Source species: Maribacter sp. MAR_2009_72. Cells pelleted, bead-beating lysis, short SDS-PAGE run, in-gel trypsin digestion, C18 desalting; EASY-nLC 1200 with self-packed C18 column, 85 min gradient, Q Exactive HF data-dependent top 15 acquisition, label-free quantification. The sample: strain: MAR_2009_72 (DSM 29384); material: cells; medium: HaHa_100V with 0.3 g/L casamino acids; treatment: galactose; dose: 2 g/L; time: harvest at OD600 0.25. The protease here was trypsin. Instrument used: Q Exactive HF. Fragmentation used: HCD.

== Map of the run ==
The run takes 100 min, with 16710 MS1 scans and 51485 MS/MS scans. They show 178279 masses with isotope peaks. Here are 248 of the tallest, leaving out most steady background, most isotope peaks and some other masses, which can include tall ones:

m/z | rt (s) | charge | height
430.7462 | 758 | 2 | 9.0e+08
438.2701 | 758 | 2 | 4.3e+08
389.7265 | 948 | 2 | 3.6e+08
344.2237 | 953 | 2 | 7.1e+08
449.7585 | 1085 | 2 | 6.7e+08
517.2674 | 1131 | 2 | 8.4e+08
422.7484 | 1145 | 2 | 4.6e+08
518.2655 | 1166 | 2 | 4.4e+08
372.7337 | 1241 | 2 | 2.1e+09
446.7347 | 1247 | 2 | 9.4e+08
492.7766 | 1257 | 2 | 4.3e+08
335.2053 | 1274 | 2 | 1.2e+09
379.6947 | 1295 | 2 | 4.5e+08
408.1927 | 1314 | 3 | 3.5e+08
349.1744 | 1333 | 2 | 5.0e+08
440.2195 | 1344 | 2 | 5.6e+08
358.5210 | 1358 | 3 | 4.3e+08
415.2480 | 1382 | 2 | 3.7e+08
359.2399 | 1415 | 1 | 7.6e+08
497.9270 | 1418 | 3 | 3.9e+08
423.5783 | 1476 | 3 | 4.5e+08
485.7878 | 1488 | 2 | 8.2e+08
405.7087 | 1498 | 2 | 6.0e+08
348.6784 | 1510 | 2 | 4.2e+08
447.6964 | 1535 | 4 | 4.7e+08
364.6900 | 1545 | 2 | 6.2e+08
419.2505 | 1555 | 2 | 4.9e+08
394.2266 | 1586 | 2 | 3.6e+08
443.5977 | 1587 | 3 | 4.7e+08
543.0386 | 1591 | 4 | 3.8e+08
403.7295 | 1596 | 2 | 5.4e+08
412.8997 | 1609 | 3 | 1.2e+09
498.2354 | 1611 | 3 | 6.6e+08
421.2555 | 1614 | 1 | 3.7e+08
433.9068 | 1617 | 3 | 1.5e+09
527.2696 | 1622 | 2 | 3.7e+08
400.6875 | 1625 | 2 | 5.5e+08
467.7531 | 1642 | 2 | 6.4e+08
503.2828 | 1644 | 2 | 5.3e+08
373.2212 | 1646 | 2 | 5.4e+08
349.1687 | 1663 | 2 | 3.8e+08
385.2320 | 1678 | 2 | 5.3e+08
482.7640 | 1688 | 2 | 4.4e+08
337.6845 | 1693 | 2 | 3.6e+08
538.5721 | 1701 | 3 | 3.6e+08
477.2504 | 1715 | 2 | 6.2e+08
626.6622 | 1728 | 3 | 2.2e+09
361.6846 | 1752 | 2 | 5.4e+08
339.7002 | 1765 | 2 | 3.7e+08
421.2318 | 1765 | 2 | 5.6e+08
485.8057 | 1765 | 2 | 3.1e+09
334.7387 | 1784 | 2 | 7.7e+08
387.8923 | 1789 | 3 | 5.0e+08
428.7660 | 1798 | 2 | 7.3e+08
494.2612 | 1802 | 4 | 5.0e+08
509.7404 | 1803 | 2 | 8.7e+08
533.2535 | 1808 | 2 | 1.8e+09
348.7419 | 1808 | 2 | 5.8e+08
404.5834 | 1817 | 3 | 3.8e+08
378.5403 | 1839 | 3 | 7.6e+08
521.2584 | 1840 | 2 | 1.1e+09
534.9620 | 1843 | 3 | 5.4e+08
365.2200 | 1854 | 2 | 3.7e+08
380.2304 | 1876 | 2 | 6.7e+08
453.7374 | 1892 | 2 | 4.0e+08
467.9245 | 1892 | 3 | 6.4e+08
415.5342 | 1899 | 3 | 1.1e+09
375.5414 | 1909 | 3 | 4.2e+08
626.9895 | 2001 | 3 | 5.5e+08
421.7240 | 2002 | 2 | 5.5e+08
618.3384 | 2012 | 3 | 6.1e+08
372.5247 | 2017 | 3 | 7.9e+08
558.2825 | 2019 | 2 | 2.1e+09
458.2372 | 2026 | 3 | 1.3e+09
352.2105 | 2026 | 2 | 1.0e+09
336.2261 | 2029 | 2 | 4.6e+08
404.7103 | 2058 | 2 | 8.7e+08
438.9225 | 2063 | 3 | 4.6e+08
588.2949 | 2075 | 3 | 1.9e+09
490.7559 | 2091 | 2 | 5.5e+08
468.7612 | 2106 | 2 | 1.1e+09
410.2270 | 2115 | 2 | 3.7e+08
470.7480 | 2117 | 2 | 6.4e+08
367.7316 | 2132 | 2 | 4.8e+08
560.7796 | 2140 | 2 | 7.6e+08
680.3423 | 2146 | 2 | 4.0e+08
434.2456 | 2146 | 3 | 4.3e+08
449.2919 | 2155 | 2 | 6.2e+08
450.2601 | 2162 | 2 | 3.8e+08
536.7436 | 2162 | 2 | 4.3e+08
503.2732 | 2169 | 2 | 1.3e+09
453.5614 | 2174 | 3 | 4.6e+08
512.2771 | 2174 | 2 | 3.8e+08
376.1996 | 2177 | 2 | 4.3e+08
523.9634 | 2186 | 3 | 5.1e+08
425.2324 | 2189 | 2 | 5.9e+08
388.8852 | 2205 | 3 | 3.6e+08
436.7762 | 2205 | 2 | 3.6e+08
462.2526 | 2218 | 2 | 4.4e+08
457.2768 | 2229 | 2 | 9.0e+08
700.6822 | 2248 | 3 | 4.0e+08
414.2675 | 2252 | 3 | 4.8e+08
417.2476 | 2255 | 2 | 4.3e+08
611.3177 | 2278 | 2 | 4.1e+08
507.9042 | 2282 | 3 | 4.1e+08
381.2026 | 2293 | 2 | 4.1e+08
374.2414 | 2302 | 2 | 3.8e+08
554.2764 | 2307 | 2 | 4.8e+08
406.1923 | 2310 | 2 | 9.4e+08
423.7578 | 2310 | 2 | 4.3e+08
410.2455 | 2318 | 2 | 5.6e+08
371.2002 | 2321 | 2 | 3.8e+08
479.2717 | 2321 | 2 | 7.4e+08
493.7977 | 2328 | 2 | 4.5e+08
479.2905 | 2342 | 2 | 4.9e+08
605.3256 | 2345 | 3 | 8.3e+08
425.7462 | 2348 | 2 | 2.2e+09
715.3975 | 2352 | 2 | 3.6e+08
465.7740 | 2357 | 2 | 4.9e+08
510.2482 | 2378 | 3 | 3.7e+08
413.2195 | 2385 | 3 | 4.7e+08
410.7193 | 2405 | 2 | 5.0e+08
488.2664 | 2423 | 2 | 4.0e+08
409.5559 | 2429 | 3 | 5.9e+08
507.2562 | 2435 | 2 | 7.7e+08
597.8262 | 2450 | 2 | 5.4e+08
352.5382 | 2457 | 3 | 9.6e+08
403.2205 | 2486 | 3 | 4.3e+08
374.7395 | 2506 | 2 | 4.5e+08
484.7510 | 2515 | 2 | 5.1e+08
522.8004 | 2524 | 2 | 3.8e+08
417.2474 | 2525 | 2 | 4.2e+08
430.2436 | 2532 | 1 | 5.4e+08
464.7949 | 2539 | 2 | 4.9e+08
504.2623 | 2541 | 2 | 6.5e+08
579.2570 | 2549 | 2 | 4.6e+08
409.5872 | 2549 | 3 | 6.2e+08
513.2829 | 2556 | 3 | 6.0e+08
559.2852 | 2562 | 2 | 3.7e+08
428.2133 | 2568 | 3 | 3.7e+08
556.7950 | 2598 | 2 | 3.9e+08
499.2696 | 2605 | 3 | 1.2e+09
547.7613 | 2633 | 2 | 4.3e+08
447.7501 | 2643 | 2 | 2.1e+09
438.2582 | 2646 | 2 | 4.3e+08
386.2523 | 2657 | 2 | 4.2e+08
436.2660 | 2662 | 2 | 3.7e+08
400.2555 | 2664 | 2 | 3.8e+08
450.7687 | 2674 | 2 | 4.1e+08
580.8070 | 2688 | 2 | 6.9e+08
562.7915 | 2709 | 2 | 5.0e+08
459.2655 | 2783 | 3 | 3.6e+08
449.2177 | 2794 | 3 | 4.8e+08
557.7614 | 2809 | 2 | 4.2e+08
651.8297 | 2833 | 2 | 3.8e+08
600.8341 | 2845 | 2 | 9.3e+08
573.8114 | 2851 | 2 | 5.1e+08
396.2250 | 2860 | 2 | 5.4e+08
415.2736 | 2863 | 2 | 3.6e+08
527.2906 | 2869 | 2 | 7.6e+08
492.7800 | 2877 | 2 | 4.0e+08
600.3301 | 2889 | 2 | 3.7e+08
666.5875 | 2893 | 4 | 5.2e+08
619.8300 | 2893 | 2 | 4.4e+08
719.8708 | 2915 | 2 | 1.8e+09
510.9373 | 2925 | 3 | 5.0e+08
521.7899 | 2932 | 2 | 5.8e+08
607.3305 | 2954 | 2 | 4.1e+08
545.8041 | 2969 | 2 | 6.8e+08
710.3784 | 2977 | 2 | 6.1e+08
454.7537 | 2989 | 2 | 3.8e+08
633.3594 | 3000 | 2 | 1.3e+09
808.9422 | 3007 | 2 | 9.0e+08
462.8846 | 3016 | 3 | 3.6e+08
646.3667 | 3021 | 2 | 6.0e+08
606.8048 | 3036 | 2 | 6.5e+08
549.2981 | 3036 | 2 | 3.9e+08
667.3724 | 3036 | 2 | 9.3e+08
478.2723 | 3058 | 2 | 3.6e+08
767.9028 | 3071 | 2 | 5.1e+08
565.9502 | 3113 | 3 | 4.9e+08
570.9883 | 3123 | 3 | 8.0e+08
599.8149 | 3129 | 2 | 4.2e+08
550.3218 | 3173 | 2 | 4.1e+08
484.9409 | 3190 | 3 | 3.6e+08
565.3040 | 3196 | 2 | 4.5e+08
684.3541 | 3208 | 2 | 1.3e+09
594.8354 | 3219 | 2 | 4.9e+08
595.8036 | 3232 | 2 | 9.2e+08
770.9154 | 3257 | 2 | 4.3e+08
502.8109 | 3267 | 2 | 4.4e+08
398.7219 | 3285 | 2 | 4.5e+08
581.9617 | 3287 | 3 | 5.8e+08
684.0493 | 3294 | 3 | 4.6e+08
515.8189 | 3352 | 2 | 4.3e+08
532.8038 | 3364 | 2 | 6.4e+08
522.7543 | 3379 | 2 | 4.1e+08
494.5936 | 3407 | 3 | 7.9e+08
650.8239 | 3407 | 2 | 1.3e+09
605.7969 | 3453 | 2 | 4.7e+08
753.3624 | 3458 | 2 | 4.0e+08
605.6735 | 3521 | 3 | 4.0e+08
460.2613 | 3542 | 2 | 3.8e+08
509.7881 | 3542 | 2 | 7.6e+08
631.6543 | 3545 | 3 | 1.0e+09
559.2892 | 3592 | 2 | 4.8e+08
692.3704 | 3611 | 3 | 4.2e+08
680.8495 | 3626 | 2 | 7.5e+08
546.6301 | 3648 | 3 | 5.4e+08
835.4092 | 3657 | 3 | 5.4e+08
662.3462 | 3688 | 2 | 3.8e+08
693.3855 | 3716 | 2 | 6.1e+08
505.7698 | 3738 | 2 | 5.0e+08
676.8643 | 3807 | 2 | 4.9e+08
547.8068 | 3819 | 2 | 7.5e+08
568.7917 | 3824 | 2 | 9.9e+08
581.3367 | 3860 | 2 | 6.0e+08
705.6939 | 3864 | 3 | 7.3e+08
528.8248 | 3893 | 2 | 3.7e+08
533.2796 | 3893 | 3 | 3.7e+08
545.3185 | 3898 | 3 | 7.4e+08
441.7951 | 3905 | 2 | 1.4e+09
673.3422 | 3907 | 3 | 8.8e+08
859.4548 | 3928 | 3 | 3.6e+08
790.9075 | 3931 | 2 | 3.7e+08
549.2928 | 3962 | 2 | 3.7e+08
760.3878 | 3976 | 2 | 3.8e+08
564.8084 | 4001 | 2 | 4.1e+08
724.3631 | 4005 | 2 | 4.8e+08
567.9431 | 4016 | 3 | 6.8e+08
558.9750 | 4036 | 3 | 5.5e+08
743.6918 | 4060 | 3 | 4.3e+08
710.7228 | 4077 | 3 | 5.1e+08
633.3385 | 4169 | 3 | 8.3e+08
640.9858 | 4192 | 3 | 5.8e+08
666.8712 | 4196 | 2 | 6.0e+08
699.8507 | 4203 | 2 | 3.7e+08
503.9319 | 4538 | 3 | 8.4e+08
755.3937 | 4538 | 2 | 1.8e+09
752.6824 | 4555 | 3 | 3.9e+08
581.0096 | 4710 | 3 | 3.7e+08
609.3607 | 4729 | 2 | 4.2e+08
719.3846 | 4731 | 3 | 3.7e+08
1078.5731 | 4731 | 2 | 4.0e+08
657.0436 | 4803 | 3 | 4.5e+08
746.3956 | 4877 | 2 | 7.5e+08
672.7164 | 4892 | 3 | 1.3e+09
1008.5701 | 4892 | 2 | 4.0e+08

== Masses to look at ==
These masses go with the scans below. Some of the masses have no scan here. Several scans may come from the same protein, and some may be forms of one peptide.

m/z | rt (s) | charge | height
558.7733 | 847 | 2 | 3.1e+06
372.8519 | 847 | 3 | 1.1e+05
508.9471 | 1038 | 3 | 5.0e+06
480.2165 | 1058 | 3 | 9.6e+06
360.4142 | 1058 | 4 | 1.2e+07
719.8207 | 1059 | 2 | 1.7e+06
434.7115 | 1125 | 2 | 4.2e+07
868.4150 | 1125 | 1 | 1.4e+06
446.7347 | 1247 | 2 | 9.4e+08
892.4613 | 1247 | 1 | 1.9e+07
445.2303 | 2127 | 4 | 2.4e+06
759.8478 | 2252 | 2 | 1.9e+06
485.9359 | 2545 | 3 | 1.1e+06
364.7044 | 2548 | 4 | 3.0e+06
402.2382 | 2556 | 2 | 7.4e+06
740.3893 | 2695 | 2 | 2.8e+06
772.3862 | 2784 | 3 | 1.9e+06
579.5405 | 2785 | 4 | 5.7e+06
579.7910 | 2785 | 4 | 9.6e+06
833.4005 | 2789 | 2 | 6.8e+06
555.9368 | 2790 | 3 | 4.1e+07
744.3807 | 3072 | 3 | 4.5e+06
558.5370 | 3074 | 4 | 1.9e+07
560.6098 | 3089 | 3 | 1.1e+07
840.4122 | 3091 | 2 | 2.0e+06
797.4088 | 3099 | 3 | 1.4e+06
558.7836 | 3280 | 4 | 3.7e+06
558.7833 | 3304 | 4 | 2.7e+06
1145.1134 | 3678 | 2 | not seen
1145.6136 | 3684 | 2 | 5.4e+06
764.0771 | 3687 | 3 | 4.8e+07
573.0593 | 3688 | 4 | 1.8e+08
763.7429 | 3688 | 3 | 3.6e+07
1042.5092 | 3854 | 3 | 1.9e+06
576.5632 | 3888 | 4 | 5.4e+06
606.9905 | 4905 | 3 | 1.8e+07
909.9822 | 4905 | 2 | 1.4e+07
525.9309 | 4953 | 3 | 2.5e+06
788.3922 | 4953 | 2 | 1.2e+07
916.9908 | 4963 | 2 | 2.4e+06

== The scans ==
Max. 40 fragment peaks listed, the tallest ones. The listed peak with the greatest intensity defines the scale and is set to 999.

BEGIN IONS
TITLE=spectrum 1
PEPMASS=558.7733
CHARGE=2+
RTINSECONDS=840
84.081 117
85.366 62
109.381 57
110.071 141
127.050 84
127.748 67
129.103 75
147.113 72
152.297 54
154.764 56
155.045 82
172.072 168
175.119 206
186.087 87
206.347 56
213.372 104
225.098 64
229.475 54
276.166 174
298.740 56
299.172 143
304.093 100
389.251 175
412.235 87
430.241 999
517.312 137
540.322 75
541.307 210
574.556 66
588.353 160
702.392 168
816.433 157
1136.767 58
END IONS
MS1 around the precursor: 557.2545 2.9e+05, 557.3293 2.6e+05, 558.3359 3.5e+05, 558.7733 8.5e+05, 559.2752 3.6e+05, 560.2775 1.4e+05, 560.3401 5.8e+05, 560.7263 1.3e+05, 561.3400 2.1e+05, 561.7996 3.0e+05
Marked peaks:
- 175.119: y1
- 276.166: y2
- 389.251: y3
- 517.312: y4
- 588.353: y5
- 702.392: y6
- 816.433: y7
- 172.072: b2
- 155.045: b2-NH3
Ranked matches: {"GNENNAQLTR": "99%"}

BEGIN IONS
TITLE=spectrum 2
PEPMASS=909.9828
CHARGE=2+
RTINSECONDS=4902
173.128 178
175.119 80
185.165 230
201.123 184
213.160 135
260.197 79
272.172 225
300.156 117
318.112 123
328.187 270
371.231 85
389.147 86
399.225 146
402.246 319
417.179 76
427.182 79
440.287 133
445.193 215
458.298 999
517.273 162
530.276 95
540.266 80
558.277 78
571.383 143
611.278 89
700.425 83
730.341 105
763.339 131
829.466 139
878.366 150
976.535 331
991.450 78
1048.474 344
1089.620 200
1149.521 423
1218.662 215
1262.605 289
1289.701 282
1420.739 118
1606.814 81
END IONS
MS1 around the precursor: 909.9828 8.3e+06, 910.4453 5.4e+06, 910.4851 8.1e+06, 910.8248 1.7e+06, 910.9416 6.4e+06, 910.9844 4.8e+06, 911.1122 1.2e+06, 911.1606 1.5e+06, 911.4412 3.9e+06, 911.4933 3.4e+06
Marked peaks:
- 260.197: y2
- 458.298: y4
- 571.383: y5
- 700.425: y6
- 829.466: y7
- 976.535: y8
- 1089.620: y9
- 1218.662: y10
- 1289.701: y11
- 1420.739: y12
- 1606.814: y14
- 213.160: b2
- 328.187: b3
- 399.225: b4
- 730.341: b7
- 440.287: y4-H2O
- 185.165: a2
- 371.231: a4
- 300.156: internal-LDA
- 318.112: internal-DAM
- 389.147: internal-DAMA
Ranked matches: {"VLDAMAEIFEEIPTLK": "99%"}

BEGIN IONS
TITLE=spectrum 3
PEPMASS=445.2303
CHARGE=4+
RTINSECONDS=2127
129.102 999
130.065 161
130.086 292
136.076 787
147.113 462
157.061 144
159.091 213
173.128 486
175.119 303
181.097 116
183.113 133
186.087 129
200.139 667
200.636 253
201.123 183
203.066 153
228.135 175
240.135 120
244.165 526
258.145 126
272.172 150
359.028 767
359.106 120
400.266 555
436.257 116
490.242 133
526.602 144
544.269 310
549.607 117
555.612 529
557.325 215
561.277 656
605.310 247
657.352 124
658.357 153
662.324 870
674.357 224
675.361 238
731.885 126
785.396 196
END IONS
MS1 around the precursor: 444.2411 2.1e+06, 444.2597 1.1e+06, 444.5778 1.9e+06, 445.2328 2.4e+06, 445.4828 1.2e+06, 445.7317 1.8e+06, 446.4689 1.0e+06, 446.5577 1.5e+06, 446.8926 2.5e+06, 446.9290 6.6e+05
Marked peaks:
- 147.113: y1
- 605.310: y5
- 731.885: y12 2+
- 526.602: y13 3+
- 555.612: y14 3+
- 201.123: b2
- 129.102: y1-H2O
- 130.086: y1-NH3
- 258.145: y2-H2O
- 658.357: y11-H2O 2+
- 183.113: b2-H2O
- 173.128: a2
Ranked matches: {"LSDEEKETLKSELEK": "90%"}

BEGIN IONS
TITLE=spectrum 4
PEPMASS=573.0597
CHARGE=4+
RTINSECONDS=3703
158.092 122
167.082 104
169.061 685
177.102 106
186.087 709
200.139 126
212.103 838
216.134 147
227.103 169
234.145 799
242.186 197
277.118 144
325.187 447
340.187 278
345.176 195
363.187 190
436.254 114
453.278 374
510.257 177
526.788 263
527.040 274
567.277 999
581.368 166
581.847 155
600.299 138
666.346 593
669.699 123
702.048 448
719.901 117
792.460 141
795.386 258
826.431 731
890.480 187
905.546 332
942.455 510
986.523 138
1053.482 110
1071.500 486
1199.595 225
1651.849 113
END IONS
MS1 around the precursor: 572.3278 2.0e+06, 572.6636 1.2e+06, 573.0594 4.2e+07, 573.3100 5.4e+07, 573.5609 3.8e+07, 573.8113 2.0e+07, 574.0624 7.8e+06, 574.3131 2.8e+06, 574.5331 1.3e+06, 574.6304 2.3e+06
Marked peaks:
- 234.145: y2
- 363.187: y3
- 567.277: y5
- 666.346: y6
- 795.386: y7
- 942.455: y8
- 1071.500: y9
- 1199.595: y10
- 600.299: y10 2+
- 1651.849: y14
- 826.431: y14 2+
- 669.699: y17 3+
- 702.048: y18 3+
- 526.788: y18 4+
- 186.087: b2
- 890.480: b16 2+
- 216.134: y2-H2O
- 345.176: y3-H2O
- 1053.482: y9-H2O
- 169.061: b2-NH3
- 158.092: a2
- 212.103: internal-NP
- 227.103: internal-PE
- 242.186: internal-LK
- 277.118: internal-EF
- 325.187: internal-PNL
- 340.187: internal-PEL
- 453.278: internal-PNLK
- 581.368: internal-PELLK
- 527.040: y18 4+ isotope
Ranked matches: {"ANPNLKPELLKEFEVGFESK": "99%"}

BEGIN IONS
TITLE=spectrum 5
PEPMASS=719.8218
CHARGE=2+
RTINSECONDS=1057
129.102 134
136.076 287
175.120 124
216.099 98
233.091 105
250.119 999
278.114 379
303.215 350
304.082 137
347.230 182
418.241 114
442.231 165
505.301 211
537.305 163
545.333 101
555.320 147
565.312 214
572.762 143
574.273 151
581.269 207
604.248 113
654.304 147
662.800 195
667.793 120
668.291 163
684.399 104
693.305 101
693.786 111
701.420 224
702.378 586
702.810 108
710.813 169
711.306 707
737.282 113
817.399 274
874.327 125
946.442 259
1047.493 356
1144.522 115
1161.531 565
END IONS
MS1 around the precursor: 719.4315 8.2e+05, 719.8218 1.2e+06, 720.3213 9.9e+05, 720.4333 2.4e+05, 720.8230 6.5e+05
Marked peaks:
- 303.215: y2
- 418.241: y3
- 565.312: y4
- 702.378: y5
- 817.399: y6
- 946.442: y7
- 1047.493: y8
- 1161.531: y9
- 581.269: y9 2+
- 662.800: y10 2+
- 278.114: b2
- 737.282: b6
- 874.327: b7
- 129.102: y1-H2O
- 1144.522: y9-NH3
- 572.762: y9-NH3 2+
- 250.119: a2
- 710.813: p-H2O 2+
- 711.306: p-NH3 2+
- 216.099: internal-NT
- 136.076: Imm-Y
Ranked matches: {"NYNTEDHFDRK": "99%"}

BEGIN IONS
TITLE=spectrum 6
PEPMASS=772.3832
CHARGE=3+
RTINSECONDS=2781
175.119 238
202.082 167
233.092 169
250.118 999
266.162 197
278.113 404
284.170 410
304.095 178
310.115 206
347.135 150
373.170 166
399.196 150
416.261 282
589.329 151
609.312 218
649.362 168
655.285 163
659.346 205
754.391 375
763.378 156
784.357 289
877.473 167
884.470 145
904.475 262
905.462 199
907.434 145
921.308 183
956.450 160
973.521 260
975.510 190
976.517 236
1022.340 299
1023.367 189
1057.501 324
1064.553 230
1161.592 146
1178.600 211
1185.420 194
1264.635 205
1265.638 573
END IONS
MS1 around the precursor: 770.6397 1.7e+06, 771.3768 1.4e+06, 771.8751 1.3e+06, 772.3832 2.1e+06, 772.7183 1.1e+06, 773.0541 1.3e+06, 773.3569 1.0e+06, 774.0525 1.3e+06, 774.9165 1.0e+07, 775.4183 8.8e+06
Marked peaks:
- 649.362: y5
- 877.473: y7
- 310.115: b3
- 784.357: b15 2+
- 907.434: b17 2+
- 905.462: b10-H2O
Ranked matches: {"GDHSATLLAGHSYQEVFVQQK": "90%"}

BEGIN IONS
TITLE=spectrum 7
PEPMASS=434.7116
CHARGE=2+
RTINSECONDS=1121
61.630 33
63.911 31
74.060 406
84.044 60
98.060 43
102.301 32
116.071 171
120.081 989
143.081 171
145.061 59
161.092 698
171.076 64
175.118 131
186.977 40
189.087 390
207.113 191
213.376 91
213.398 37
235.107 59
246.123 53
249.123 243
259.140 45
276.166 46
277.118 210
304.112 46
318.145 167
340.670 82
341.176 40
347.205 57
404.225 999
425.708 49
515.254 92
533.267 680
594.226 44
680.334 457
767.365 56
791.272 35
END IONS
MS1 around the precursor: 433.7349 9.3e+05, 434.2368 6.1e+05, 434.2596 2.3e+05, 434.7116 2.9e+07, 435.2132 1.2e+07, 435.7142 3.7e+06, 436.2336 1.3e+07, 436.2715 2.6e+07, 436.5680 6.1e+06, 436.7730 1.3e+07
Marked peaks:
- 175.118: y1
- 276.166: y2
- 347.205: y3
- 404.225: y4
- 533.267: y5
- 680.334: y6
- 340.670: y6 2+
- 767.365: y7
- 189.087: b2
- 259.140: y2-NH3
- 515.254: y5-H2O
- 171.076: b2-H2O
- 318.145: b3-H2O
- 74.060: a1
- 161.092: a2
- 425.708: p-H2O 2+
- 207.113: internal-SF-CO
- 235.107: internal-SF
- 249.123: internal-FE-CO
- 277.118: internal-FE
- 84.044: Imm-E-H2O
- 120.081: Imm-F
Ranked matches: {"TSFEGATR": "99%"}
Source protein: Galactose oxidase, central domain (SAMN05192545_0635, A0ABY0U3Z9, Maribacter dokdonensis)

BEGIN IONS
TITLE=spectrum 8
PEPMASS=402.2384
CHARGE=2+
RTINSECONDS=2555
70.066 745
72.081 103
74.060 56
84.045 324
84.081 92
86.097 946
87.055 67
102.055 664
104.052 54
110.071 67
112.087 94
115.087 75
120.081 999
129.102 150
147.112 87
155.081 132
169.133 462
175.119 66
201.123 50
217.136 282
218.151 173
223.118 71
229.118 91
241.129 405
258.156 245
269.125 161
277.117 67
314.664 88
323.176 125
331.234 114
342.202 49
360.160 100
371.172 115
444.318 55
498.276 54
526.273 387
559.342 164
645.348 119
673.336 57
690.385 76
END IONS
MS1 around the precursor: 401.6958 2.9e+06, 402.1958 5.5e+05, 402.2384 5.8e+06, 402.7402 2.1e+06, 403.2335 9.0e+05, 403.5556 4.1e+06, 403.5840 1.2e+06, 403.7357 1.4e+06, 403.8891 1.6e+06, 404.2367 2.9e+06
Marked peaks:
- 147.112: y1
- 218.151: y2
- 331.234: y3
- 444.318: y4
- 559.342: y5
- 690.385: y6
- 360.160: b3
- 129.102: y1-H2O
- 201.123: y2-NH3
- 217.136: a2
- 342.202: internal-DII
- 84.081: Imm-K-NH3
- 86.097: Imm-L/I
- 104.052: Imm-M
Ranked matches: {"LMDIIAK": "99%"}

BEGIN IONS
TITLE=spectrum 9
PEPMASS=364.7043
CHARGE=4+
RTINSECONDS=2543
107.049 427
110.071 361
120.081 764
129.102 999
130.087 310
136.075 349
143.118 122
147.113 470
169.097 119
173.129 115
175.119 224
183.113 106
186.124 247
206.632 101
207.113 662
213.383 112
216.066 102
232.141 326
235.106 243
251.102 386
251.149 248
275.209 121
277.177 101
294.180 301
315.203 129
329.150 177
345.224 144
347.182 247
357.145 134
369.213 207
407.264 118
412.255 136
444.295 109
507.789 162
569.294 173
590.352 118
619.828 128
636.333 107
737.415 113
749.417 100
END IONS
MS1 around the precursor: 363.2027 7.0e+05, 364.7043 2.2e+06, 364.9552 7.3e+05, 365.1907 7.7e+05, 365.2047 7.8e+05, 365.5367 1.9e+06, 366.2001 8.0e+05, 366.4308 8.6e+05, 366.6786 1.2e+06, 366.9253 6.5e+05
Marked peaks:
- 147.113: y1
- 294.180: y2
- 407.264: y3
- 636.333: y5
- 749.417: y6
- 507.789: y8 2+
- 129.102: y1-H2O
- 130.087: y1-NH3
- 110.071: Imm-H
- 120.081: Imm-F
Ranked matches: {"LNVDHKINDIFK": "99%"}

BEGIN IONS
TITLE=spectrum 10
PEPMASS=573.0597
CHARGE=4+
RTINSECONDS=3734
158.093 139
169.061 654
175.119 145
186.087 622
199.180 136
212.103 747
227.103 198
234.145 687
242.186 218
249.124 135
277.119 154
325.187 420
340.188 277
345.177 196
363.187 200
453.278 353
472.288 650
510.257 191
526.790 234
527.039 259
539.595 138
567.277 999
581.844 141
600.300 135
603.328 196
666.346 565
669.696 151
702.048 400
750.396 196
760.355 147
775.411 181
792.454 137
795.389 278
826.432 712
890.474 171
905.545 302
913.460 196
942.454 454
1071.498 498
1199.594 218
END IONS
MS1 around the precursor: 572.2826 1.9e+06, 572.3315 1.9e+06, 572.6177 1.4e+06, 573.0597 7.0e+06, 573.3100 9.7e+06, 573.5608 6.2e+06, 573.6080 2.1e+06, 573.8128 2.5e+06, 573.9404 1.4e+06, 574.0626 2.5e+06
The same precursor as scan 4. The peaks in common include scan 4's y8, y9, y10, y10 2+, y14 2+, y17 3+, y18 3+ and y18 4+.
Marked peaks:
- 234.145: y2
- 363.187: y3
- 567.277: y5
- 666.346: y6
- 795.389: y7
- 942.454: y8
- 1071.498: y9
- 1199.594: y10
- 600.300: y10 2+
- 826.432: y14 2+
- 669.696: y17 3+
- 702.048: y18 3+
- 526.790: y18 4+
- 186.087: b2
- 345.177: y3-H2O
- 169.061: b2-NH3
- 158.093: a2
- 212.103: internal-NP
- 227.103: internal-PE
- 242.186: internal-LK
- 249.124: internal-EF-CO
- 277.119: internal-EF
- 325.187: internal-PNL
- 340.188: internal-PEL
- 527.039: y18 4+ isotope
Ranked matches: {"ANPNLKPELLKEFEVGFESK": "99%"}

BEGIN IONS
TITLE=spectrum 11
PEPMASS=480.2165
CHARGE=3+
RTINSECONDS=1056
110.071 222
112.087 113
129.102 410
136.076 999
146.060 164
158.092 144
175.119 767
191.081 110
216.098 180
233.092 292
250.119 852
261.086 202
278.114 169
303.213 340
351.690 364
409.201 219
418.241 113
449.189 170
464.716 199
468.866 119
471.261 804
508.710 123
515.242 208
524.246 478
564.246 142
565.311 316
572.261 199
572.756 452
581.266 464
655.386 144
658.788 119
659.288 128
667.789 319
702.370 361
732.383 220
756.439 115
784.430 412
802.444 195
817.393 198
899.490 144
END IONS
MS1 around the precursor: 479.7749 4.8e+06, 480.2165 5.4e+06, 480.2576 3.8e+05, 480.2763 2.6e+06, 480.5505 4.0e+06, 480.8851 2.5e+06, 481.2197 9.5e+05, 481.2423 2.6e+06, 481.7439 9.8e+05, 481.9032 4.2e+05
The same neutral mass as scan 5, in a different charge state and at about the same time. Recurring here: scan 5's b2, y2, y3, y4, y5, y6 and y9 2+.
Marked peaks:
- 303.213: y2
- 418.241: y3
- 565.311: y4
- 702.370: y5
- 351.690: y5 2+
- 817.393: y6
- 409.201: y6 2+
- 524.246: y8 2+
- 581.266: y9 2+
- 278.114: b2
- 129.102: y1-H2O
- 464.716: y7-H2O 2+
- 515.242: y8-H2O 2+
- 572.261: y9-H2O 2+
- 572.756: y9-NH3 2+
- 261.086: b2-NH3
- 250.119: a2
- 216.098: internal-NT
- 110.071: Imm-H
- 112.087: Imm-R-NH3
- 136.076: Imm-Y
Ranked matches: {"NYNTEDHFDRK": "99%"}

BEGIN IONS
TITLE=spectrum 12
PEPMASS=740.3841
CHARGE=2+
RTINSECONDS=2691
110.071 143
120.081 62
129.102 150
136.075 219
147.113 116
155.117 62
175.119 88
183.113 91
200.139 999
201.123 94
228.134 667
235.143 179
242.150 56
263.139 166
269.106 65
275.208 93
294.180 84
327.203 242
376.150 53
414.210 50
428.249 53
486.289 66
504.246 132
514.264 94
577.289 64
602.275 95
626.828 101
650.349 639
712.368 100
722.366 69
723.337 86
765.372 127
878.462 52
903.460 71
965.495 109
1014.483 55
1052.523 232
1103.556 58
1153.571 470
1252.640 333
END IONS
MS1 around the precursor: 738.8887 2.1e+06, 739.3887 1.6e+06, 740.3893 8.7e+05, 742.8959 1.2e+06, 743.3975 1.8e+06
Marked peaks:
- 147.113: y1
- 275.208: y2
- 650.349: y5
- 765.372: y6
- 878.462: y7
- 965.495: y8
- 1052.523: y9
- 1153.571: y10
- 577.289: y10 2+
- 1252.640: y11
- 626.828: y11 2+
- 228.134: b2
- 327.203: b3
- 428.249: b4
- 129.102: y1-H2O
- 200.139: a2
- 183.113: internal-VT-H2O
- 201.123: internal-VT
- 376.150: internal-DPY
- 504.246: internal-PYDK
- 136.075: Imm-Y
Ranked matches: {"NIVTSSIDPYDKK": "99%"}

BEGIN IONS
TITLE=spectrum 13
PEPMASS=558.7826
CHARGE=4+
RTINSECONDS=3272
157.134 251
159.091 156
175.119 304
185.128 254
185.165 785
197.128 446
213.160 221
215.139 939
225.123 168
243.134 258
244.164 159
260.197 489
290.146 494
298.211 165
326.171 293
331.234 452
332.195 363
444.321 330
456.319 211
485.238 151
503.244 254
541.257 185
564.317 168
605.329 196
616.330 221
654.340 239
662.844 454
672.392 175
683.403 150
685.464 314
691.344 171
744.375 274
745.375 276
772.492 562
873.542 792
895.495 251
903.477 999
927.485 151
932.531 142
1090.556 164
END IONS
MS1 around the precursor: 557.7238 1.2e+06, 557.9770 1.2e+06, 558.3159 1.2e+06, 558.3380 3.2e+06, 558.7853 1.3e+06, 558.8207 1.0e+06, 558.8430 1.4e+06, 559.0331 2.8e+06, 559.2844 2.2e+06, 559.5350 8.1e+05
Marked peaks:
- 260.197: y2
- 456.319: y4
- 895.495: y7
- 605.329: y10 2+
- 662.844: y11 2+
- 744.375: y12 2+
- 503.244: b5
- 616.330: b6
- 745.375: b7
- 485.238: b5-H2O
Ranked matches: {"SDKATLEYN(+0.98)GEKYEFPVIK": "90%"}

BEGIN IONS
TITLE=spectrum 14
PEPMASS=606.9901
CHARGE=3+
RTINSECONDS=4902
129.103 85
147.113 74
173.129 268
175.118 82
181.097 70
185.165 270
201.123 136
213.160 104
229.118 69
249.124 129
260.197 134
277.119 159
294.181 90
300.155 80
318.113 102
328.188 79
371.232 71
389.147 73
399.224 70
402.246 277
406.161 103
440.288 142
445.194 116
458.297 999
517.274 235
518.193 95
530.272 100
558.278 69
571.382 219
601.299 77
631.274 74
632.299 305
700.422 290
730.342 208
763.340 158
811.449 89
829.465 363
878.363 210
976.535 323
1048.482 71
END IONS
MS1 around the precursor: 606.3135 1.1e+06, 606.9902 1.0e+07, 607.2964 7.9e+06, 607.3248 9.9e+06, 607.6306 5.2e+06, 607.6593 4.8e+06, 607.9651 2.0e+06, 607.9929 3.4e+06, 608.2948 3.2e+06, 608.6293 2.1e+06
The same neutral mass as scan 2, in a different charge state and at about the same time. The peaks in common include scan 2's b4, b7, y2, y4, y5, y6, y7 and y8.
Marked peaks:
- 147.113: y1
- 260.197: y2
- 458.297: y4
- 571.382: y5
- 700.422: y6
- 829.465: y7
- 976.535: y8
- 213.160: b2
- 328.188: b3
- 399.224: b4
- 601.299: b6
- 730.342: b7
- 129.103: y1-H2O
- 440.288: y4-H2O
- 811.449: y7-H2O
- 185.165: a2
- 371.232: a4
- 201.123: internal-LD-CO
- 229.118: internal-LD
- 249.124: internal-FE-CO
- 277.119: internal-FE
- 300.155: internal-LDA
- 318.113: internal-DAM
- 389.147: internal-DAMA
- 406.161: internal-FEE
Ranked matches: {"VLDAMAEIFEEIPTLK": "99%"}

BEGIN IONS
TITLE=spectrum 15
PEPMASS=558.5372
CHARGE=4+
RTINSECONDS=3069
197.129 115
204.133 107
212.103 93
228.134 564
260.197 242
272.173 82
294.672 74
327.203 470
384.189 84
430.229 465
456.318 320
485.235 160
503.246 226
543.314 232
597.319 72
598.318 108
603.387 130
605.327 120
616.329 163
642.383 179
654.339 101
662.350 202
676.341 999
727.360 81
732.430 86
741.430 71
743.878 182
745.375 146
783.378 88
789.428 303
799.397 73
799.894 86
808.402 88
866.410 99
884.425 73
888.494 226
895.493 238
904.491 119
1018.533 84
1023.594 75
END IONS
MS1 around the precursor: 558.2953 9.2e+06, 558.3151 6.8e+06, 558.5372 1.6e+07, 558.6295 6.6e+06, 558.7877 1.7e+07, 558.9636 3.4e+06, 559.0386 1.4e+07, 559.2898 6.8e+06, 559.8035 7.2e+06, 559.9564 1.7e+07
Against scan 13, this peptide measures about 0.98 Da lighter. The peaks in common include scan 13's b5, b6, b7, y2, y4, y7 and y10 2+. Shifted by that mass, divided by the ion's charge: that scan's y11 2+ to 662.350, y12 2+ to 743.878.
Marked peaks:
- 260.197: y2
- 456.318: y4
- 603.387: y5
- 732.430: y6
- 895.493: y7
- 1023.594: y8
- 605.327: y10 2+
- 662.350: y11 2+
- 743.878: y12 2+
- 808.402: y13 2+
- 503.246: b5
- 616.329: b6
- 745.375: b7
- 799.397: y13-H2O 2+
- 799.894: y13-NH3 2+
- 384.189: b4-H2O
- 485.235: b5-H2O
- 598.318: b6-H2O
- 727.360: b7-H2O
Ranked matches: {"SDKATLEYNGEKYEFPVIK": "99%"}

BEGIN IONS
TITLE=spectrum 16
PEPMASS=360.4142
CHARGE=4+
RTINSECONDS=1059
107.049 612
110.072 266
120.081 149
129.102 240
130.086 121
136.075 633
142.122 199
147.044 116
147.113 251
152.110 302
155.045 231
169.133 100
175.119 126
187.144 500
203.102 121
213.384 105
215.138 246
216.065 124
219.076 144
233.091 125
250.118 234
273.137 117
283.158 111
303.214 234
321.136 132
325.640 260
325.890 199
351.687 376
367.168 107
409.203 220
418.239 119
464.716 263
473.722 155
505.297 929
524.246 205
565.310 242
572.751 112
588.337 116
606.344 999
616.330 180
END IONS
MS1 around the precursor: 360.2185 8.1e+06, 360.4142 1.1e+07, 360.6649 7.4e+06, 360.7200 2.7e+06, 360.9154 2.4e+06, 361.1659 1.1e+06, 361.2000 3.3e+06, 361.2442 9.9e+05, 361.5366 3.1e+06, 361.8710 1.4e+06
The same neutral mass as scan 11, at another charge and at about the same time. The peaks in common include scan 11's y2, y3, y4, y5 2+, y6 2+ and y8 2+.
Marked peaks:
- 147.113: y1
- 303.214: y2
- 152.110: y2 2+
- 418.239: y3
- 565.310: y4
- 283.158: y4 2+
- 351.687: y5 2+
- 409.203: y6 2+
- 273.137: y6 3+
- 473.722: y7 2+
- 524.246: y8 2+
- 129.102: y1-H2O
- 130.086: y1-NH3
- 464.716: y7-H2O 2+
- 572.751: y9-NH3 2+
- 250.118: a2
- 110.072: Imm-H
- 120.081: Imm-F
- 136.075: Imm-Y
Ranked matches: {"NYNTEDHFDRK": "99%"}

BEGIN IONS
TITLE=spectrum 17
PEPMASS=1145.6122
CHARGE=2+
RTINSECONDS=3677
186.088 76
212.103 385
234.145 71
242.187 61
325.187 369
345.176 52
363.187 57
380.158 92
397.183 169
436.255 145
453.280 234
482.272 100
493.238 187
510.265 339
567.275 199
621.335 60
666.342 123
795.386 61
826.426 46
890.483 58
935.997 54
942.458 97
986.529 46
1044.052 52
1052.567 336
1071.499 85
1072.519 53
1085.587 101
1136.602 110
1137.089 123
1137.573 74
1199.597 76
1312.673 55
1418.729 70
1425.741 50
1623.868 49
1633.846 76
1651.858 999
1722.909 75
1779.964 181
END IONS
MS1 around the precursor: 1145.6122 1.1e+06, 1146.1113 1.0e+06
Marked peaks:
- 234.145: y2
- 363.187: y3
- 567.275: y5
- 666.342: y6
- 795.386: y7
- 942.458: y8
- 1071.499: y9
- 1199.597: y10
- 1312.673: y11
- 1425.741: y12
- 1651.858: y14
- 826.426: y14 2+
- 1052.567: y18 2+
- 186.088: b2
- 397.183: b4
- 510.265: b5
- 1623.868: b14
- 1779.964: b16
- 890.483: b16 2+
- 345.176: y3-H2O
- 1633.846: y14-H2O
- 1044.052: y18-NH3 2+
- 380.158: b4-NH3
- 493.238: b5-NH3
- 621.335: b6-NH3
- 482.272: a5
- 1136.602: p-NH3 2+
- 212.103: internal-NP
- 242.187: internal-LK
- 325.187: internal-PNL
- 453.280: internal-PNLK
Ranked matches: {"ANPNLKPELLKEFEVGFESK as its M+1 isotope": "99%"}

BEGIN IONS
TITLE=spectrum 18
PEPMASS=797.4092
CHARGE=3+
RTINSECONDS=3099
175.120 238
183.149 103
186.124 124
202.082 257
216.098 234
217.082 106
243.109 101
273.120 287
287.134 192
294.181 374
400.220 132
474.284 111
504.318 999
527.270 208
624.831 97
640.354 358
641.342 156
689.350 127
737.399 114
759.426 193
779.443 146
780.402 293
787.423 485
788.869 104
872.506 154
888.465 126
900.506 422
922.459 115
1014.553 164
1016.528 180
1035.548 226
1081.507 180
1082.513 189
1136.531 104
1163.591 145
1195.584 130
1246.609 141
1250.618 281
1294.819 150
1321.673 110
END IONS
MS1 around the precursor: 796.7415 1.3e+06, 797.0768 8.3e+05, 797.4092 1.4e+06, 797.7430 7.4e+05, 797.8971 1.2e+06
Marked peaks:
- 294.181: y2
- 504.318: y4
- 1246.609: y11
- 527.270: b4
- 640.354: b5
- 787.423: b6
- 900.506: b7
- 1014.553: b8
- 759.426: a6
- 872.506: a7
Ranked matches: {"RQNQLFINQGNDENNVPIFK as its M+2 isotope": "90%"}

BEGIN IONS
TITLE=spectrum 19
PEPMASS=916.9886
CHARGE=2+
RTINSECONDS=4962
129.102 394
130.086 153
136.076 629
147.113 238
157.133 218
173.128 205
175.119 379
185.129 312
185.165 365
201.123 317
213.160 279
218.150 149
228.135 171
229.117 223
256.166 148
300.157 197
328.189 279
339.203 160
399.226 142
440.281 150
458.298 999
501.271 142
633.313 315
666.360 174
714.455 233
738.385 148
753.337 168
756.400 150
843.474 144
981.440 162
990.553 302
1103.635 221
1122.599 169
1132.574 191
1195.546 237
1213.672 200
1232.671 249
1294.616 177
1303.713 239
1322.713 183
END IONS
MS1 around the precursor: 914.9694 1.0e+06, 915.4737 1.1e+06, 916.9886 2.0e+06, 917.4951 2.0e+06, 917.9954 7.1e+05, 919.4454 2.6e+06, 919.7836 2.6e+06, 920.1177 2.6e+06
Marked peaks:
- 147.113: y1
- 458.298: y4
- 843.474: y7
- 990.553: y8
- 1103.635: y9
- 1232.671: y10
- 1303.713: y11
- 213.160: b2
- 328.189: b3
- 399.226: b4
- 129.102: y1-H2O
- 130.086: y1-NH3
- 440.281: y4-H2O
- 185.165: a2
- 300.157: internal-LDA
Ranked matches: {"VLDAMAEIFE(+14.02)EIPTLK": "45%", "VLDAMAEIFEE(+14.02)IPTLK": "45%"}

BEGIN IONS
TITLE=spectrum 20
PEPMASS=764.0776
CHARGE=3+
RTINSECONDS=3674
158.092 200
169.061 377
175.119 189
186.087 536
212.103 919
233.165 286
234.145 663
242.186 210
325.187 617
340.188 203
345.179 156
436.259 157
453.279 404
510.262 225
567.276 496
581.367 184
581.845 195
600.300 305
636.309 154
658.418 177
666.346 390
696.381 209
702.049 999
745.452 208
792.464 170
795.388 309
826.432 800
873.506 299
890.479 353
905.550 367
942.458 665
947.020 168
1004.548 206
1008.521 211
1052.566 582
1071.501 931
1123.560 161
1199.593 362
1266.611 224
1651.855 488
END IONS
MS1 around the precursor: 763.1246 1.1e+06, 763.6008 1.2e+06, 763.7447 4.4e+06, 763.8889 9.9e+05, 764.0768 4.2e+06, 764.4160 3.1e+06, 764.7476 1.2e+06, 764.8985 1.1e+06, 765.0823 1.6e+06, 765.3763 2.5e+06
Marked peaks:
- 234.145: y2
- 567.276: y5
- 666.346: y6
- 795.388: y7
- 942.458: y8
- 1071.501: y9
- 1199.593: y10
- 600.300: y10 2+
- 1651.855: y14
- 826.432: y14 2+
- 947.020: y16 2+
- 1052.566: y18 2+
- 702.049: y18 3+
- 186.087: b2
- 510.262: b5
- 890.479: b16 2+
- 345.179: y3-H2O
- 169.061: b2-NH3
- 158.092: a2
- 212.103: internal-NP
- 242.186: internal-LK
- 325.187: internal-PNL
- 340.188: internal-PEL
- 453.279: internal-PNLK
- 581.367: internal-PELLK
Ranked matches: {"ANPNLKPELLKEFEVGFESK as its M+1 isotope": "99%"}

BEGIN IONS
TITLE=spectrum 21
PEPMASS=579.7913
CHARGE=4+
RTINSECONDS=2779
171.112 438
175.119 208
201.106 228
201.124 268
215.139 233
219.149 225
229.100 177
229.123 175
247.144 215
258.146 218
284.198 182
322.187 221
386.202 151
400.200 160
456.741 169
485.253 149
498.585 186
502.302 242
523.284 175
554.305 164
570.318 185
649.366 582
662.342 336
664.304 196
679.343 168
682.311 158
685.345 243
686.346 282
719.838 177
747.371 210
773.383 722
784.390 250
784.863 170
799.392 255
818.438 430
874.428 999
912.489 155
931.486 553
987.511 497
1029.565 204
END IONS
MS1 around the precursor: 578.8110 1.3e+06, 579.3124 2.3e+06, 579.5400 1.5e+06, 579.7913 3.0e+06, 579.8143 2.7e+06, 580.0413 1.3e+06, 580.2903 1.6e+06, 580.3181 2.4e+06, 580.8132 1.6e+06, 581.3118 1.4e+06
Marked peaks:
- 502.302: y4
- 649.366: y5
- 682.311: b7
- 719.838: b14 2+
- 258.146: y2-NH3
- 386.202: y3-NH3
- 987.511: y8-H2O
- 664.304: b7-H2O
Ranked matches: {"GDHSATLLAGHSYQEVFVQQK as its M+1 isotope": "60%"}

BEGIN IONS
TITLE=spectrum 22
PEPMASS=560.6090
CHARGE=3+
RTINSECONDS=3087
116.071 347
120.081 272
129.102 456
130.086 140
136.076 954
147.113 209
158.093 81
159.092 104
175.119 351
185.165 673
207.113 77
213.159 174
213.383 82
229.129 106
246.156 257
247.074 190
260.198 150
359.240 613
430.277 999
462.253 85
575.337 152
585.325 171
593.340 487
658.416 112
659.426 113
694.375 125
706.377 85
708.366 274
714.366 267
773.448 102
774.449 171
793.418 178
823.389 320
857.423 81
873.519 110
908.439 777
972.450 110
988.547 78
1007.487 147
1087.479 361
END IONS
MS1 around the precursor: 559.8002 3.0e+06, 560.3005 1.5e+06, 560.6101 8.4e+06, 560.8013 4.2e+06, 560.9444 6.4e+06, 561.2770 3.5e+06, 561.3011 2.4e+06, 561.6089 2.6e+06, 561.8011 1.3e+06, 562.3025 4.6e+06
Marked peaks:
- 175.119: y1
- 246.156: y2
- 359.240: y3
- 430.277: y4
- 593.340: y5
- 708.366: y6
- 823.389: y7
- 585.325: b5
- 714.366: b6
- 857.423: b7
- 972.450: b8
- 1087.479: b9
- 158.093: y1-NH3
- 229.129: y2-NH3
- 136.076: Imm-Y
Ranked matches: {"KLDLDEE(+14.02)DDYAIAR": "85%"}
Source protein: Galactose oxidase, central domain (SAMN05192545_0635, A0ABY0U3Z9, Maribacter dokdonensis)

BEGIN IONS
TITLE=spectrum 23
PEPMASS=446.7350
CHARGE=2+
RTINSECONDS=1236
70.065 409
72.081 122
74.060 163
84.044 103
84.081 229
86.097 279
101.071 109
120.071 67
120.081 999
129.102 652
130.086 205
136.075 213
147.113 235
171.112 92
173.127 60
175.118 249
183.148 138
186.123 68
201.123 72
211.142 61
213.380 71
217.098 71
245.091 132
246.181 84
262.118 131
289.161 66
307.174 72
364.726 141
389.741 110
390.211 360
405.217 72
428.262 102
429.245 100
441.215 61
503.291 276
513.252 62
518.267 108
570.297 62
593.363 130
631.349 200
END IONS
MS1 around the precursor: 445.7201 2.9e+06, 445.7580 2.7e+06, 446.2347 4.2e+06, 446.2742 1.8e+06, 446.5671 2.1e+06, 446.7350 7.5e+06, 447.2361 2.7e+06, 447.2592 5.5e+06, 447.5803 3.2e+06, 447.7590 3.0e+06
Marked peaks:
- 175.118: y1
- 289.161: y2
- 390.211: y3
- 503.291: y4
- 631.349: y5
- 262.118: b2
- 307.174: y5-H2O 2+
- 245.091: b2-NH3
- 74.060: Imm-T
- 84.044: Imm-Q-NH3
- 86.097: Imm-L/I
- 101.071: Imm-Q
- 120.081: Imm-F
Ranked matches: {"FNQLTNR": "90%"}

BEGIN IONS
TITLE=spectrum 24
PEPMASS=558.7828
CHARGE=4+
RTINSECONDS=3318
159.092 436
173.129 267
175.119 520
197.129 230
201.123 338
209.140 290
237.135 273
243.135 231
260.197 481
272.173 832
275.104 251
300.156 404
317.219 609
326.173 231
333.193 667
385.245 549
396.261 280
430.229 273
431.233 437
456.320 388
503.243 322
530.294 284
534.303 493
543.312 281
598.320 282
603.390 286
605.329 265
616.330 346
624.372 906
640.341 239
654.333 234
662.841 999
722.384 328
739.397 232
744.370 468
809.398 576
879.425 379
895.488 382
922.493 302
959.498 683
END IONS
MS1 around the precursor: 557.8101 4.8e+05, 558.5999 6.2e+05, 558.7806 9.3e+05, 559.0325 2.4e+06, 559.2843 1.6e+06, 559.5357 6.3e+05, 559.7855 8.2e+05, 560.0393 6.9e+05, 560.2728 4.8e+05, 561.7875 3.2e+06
The same precursor as scan 13. The peaks in common include that scan's b5, b6, y2, y4, y7, y10 2+, y11 2+ and y12 2+.
Marked peaks:
- 260.197: y2
- 456.320: y4
- 603.390: y5
- 895.488: y7
- 605.329: y10 2+
- 662.841: y11 2+
- 744.370: y12 2+
- 503.243: b5
- 616.330: b6
- 654.333: y11-NH3 2+
- 598.320: b6-H2O
- 300.156: b6-NH3 2+
Ranked matches: {"SDKATLEYN(+0.98)GEKYEFPVIK": "99%"}

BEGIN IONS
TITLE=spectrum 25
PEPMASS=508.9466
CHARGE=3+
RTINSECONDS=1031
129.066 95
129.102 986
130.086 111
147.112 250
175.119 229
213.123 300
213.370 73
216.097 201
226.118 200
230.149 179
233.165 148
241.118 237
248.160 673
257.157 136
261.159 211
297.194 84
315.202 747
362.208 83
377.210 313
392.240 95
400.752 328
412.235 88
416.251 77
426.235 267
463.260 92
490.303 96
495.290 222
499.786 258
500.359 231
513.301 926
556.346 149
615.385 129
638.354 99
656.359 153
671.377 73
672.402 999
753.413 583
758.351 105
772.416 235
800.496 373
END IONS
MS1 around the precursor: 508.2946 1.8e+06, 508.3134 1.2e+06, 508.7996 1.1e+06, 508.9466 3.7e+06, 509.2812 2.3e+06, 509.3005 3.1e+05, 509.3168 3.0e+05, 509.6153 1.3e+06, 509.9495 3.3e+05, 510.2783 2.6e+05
Marked peaks:
- 147.112: y1
- 315.202: y3
- 416.251: y4
- 513.301: y5
- 257.157: y5 2+
- 656.359: y6
- 753.413: y7
- 377.210: y7 2+
- 129.102: b2 2+
- 556.346: b5
- 671.377: b6
- 772.416: b7
- 130.086: y1-NH3
- 297.194: y3-H2O
- 495.290: y5-H2O
- 638.354: y6-H2O
- 426.235: b8-H2O 2+
- 213.123: internal-PE(+14.02)-CO
- 241.118: internal-PE(+14.02)
Ranked matches: {"KKEAVDTPE(+14.02)PTPAK": "90%"}

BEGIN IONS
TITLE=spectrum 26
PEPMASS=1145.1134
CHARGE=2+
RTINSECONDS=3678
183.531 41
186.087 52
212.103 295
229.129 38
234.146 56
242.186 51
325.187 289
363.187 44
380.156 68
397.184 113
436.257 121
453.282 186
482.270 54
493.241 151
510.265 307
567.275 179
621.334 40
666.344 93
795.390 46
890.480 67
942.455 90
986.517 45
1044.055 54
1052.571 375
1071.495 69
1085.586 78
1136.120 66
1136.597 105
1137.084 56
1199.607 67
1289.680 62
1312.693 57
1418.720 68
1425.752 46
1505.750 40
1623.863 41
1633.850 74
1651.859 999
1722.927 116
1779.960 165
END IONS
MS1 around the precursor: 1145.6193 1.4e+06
The same neutral mass as scan 4, in a different charge state and at about the same time. The peaks in common include that scan's y3, y5, y6, y7, y8, y9, y10 and y14.
Marked peaks:
- 234.146: y2
- 363.187: y3
- 567.275: y5
- 666.344: y6
- 795.390: y7
- 942.455: y8
- 1071.495: y9
- 1199.607: y10
- 1312.693: y11
- 1425.752: y12
- 1651.859: y14
- 1052.571: y18 2+
- 186.087: b2
- 397.184: b4
- 510.265: b5
- 1623.863: b14
- 1722.927: b15
- 1779.960: b16
- 890.480: b16 2+
- 1633.850: y14-H2O
- 1044.055: y18-NH3 2+
- 380.156: b4-NH3
- 493.241: b5-NH3
- 621.334: b6-NH3
- 482.270: a5
- 1136.120: p-H2O 2+
- 1136.597: p-NH3 2+
- 212.103: internal-NP
- 242.186: internal-LK
- 325.187: internal-PNL
- 453.282: internal-PNLK
Ranked matches: {"ANPNLKPELLKEFEVGFESK": "99%"}

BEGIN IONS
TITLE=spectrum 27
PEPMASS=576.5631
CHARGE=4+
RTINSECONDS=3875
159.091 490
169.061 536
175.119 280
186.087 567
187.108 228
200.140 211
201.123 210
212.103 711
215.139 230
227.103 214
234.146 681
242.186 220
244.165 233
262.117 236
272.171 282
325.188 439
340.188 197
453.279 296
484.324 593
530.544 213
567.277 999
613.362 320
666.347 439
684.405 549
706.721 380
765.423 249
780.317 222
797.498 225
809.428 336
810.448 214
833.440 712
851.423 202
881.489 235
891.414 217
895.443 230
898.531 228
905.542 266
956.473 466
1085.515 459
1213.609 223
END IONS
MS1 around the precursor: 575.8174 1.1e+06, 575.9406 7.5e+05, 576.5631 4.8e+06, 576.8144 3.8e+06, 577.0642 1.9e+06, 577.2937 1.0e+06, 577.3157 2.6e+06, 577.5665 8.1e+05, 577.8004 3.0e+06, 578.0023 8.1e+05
Marked peaks:
- 234.146: y2
- 567.277: y5
- 666.347: y6
- 956.473: y8
- 1085.515: y9
- 1213.609: y10
- 833.440: y14 2+
- 706.721: y18 3+
- 186.087: b2
- 169.061: b2-NH3
- 810.448: b14-H2O 2+
- 325.188: internal-PNL
- 340.188: internal-PEL
- 453.279: internal-PNLK
Ranked matches: {"ANPNLKPELLKEFE(+14.02)VGFESK": "35%"}

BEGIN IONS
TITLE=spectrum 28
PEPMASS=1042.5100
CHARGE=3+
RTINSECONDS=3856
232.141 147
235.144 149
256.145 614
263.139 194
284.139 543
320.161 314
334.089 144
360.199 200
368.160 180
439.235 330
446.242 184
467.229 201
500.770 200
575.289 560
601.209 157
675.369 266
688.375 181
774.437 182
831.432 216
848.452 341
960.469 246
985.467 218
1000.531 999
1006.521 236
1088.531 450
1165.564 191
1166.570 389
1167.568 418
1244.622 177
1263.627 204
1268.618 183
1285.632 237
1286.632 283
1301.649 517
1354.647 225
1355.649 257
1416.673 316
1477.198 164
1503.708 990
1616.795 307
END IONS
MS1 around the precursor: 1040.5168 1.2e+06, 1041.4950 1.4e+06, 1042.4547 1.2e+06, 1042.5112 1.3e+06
Marked peaks:
- 848.452: y7
- 1006.521: y9
- 1263.627: y11
- 831.432: y7-NH3
Ranked matches: {"AVPVMSFEKAEHDFGTIEQGTPQETVFK as its M+3 isotope": "60%"}

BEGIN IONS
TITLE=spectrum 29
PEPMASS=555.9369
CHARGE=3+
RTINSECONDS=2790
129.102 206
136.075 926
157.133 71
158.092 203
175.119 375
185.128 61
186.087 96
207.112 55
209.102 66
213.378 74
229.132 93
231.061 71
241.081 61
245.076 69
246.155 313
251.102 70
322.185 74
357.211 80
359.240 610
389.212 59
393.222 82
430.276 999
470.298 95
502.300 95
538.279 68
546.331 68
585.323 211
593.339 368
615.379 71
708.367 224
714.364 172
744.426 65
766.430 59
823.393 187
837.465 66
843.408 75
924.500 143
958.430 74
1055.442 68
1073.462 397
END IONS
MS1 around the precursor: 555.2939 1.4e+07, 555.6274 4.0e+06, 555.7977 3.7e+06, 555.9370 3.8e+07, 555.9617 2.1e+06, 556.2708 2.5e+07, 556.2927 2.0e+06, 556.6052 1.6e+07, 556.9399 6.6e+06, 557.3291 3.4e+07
Relative to scan 22, this peptide measures about 14.02 Da lighter. Recurring here: scan 22's b6, y1, y2, y3, y4, y5, y6 and y7. Shifted by that mass: that scan's b7 to 843.408, b8 to 958.430, b9 to 1073.462.
Marked peaks:
- 175.119: y1
- 246.155: y2
- 359.240: y3
- 430.276: y4
- 593.339: y5
- 708.367: y6
- 823.393: y7
- 357.211: b3
- 470.298: b4
- 585.323: b5
- 714.364: b6
- 843.408: b7
- 958.430: b8
- 1073.462: b9
- 158.092: y1-NH3
- 229.132: y2-NH3
- 1055.442: b9-H2O
- 157.133: internal-AI-CO
- 185.128: internal-AI
- 231.061: internal-DD
- 245.076: internal-DE
- 136.075: Imm-Y
Ranked matches: {"KLDLDEEDDYAIAR": "99%"}
Source protein: Galactose oxidase, central domain (SAMN05192545_0635, A0ABY0U3Z9, Maribacter dokdonensis)

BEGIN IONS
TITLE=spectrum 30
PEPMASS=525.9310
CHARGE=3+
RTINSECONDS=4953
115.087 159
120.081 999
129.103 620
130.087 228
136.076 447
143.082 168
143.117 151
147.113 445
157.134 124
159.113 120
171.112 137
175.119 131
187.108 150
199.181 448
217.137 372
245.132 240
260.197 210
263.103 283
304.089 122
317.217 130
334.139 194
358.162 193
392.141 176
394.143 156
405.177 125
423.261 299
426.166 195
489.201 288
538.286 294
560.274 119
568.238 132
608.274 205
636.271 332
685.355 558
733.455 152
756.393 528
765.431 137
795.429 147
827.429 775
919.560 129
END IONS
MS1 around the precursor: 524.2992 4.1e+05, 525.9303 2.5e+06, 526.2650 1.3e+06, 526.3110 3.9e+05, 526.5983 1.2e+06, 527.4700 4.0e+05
Marked peaks:
- 147.113: y1
- 260.197: y2
- 423.261: y3
- 538.286: y4
- 685.355: y5
- 756.393: y6
- 827.429: y7
- 245.132: b2
- 489.201: b4
- 636.271: b5
- 129.103: y1-H2O
- 130.087: y1-NH3
- 217.137: a2
- 608.274: a5
- 115.087: internal-AA-CO
- 143.082: internal-AA
- 263.103: internal-DF
- 334.139: internal-AFD
- 358.162: internal-LED
- 405.177: internal-AAFD
- 426.166: internal-FDY
- 120.081: Imm-F
- 136.076: Imm-Y
Ranked matches: {"MLEDFIAAFDYLK": "99%"}

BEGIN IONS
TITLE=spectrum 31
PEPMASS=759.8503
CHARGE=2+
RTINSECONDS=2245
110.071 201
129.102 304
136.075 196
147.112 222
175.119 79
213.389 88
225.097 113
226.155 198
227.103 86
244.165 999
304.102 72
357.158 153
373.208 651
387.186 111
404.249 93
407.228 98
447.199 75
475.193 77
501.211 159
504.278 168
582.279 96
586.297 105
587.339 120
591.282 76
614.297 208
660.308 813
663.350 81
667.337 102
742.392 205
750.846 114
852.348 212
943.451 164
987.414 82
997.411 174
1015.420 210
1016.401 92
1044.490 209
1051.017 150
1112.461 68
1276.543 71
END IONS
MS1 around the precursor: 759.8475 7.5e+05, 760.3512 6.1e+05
Marked peaks:
- 147.112: y1
- 244.165: y2
- 407.228: y3
- 504.278: y4
- 667.337: y5
- 943.451: y7
- 1044.490: y8
- 591.282: y9 2+
- 475.193: b4
- 852.348: b7
- 1015.420: b8
- 1112.461: b9
- 129.102: y1-H2O
- 226.155: y2-H2O
- 582.279: y9-H2O 2+
- 997.411: b8-H2O
- 447.199: a4
- 987.414: a8
- 750.846: p-H2O 2+
- 225.097: internal-SH
- 110.071: Imm-H
- 136.075: Imm-Y
Ranked matches: {"YSSHTFEYPYPK": "99%"}

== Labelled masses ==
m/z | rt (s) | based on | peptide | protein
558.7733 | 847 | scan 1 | GNENNAQLTR | -
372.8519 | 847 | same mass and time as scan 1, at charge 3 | GNENNAQLTR | -
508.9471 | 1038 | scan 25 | KKEAVDTPE(+14.02)PTPAK | -
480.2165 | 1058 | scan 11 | NYNTEDHFDRK | -
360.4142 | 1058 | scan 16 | NYNTEDHFDRK | -
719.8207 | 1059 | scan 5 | NYNTEDHFDRK | -
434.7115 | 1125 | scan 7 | TSFEGATR | Galactose oxidase, central domain (A0ABY0U3Z9)
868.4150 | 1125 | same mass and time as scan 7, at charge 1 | TSFEGATR | Galactose oxidase, central domain (A0ABY0U3Z9)
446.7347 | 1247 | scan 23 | FNQLTNR | -
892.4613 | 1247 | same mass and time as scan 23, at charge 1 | FNQLTNR | -
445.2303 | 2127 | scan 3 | LSDEEKETLKSELEK | -
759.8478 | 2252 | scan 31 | YSSHTFEYPYPK | -
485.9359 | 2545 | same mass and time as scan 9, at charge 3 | LNVDHKINDIFK | -
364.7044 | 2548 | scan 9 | LNVDHKINDIFK | -
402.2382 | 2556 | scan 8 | LMDIIAK | -
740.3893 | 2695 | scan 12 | NIVTSSIDPYDKK | -
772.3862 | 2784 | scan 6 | GDHSATLLAGHSYQEVFVQQK | -
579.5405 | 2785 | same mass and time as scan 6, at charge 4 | GDHSATLLAGHSYQEVFVQQK | -
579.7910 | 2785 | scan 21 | GDHSATLLAGHSYQEVFVQQK as its M+1 isotope (uncertain) | -
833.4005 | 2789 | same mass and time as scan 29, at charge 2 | KLDLDEEDDYAIAR | Galactose oxidase, central domain (A0ABY0U3Z9)
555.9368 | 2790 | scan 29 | KLDLDEEDDYAIAR | Galactose oxidase, central domain (A0ABY0U3Z9)
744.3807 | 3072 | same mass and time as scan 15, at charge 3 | SDKATLEYNGEKYEFPVIK | -
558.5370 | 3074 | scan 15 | SDKATLEYNGEKYEFPVIK | -
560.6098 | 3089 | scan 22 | KLDLDEE(+14.02)DDYAIAR | Galactose oxidase, central domain (A0ABY0U3Z9)
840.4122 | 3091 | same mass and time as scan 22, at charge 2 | KLDLDEE(+14.02)DDYAIAR | Galactose oxidase, central domain (A0ABY0U3Z9)
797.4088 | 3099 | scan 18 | RQNQLFINQGNDENNVPIFK as its M+2 isotope | -
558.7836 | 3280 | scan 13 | SDKATLEYN(+0.98)GEKYEFPVIK | -
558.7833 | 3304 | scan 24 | SDKATLEYN(+0.98)GEKYEFPVIK | -
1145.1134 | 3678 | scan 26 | ANPNLKPELLKEFEVGFESK | -
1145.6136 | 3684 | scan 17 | ANPNLKPELLKEFEVGFESK as its M+1 isotope | -
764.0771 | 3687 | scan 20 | ANPNLKPELLKEFEVGFESK as its M+1 isotope | -
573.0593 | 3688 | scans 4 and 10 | ANPNLKPELLKEFEVGFESK | -
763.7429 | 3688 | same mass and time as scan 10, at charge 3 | ANPNLKPELLKEFEVGFESK | -
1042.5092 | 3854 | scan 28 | AVPVMSFEKAEHDFGTIEQGTPQETVFK as its M+3 isotope (uncertain) | -
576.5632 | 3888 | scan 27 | ANPNLKPELLKEFE(+14.02)VGFESK (only a guess) | -
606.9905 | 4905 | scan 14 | VLDAMAEIFEEIPTLK | -
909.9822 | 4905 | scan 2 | VLDAMAEIFEEIPTLK | -
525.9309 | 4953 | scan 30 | MLEDFIAAFDYLK | -
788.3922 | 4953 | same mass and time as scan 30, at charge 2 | MLEDFIAAFDYLK | -
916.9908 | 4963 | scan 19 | VLDAMAEIFE(+14.02)EIPTLK (site uncertain) | -

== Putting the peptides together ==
- Scans 7, 22 and 29: 2 peptides of Galactose oxidase, central domain (SAMN05192545_0635, A0ABY0U3Z9, Maribacter dokdonensis). These scans cover residues 229-242 and 282-289 of its 329 residues.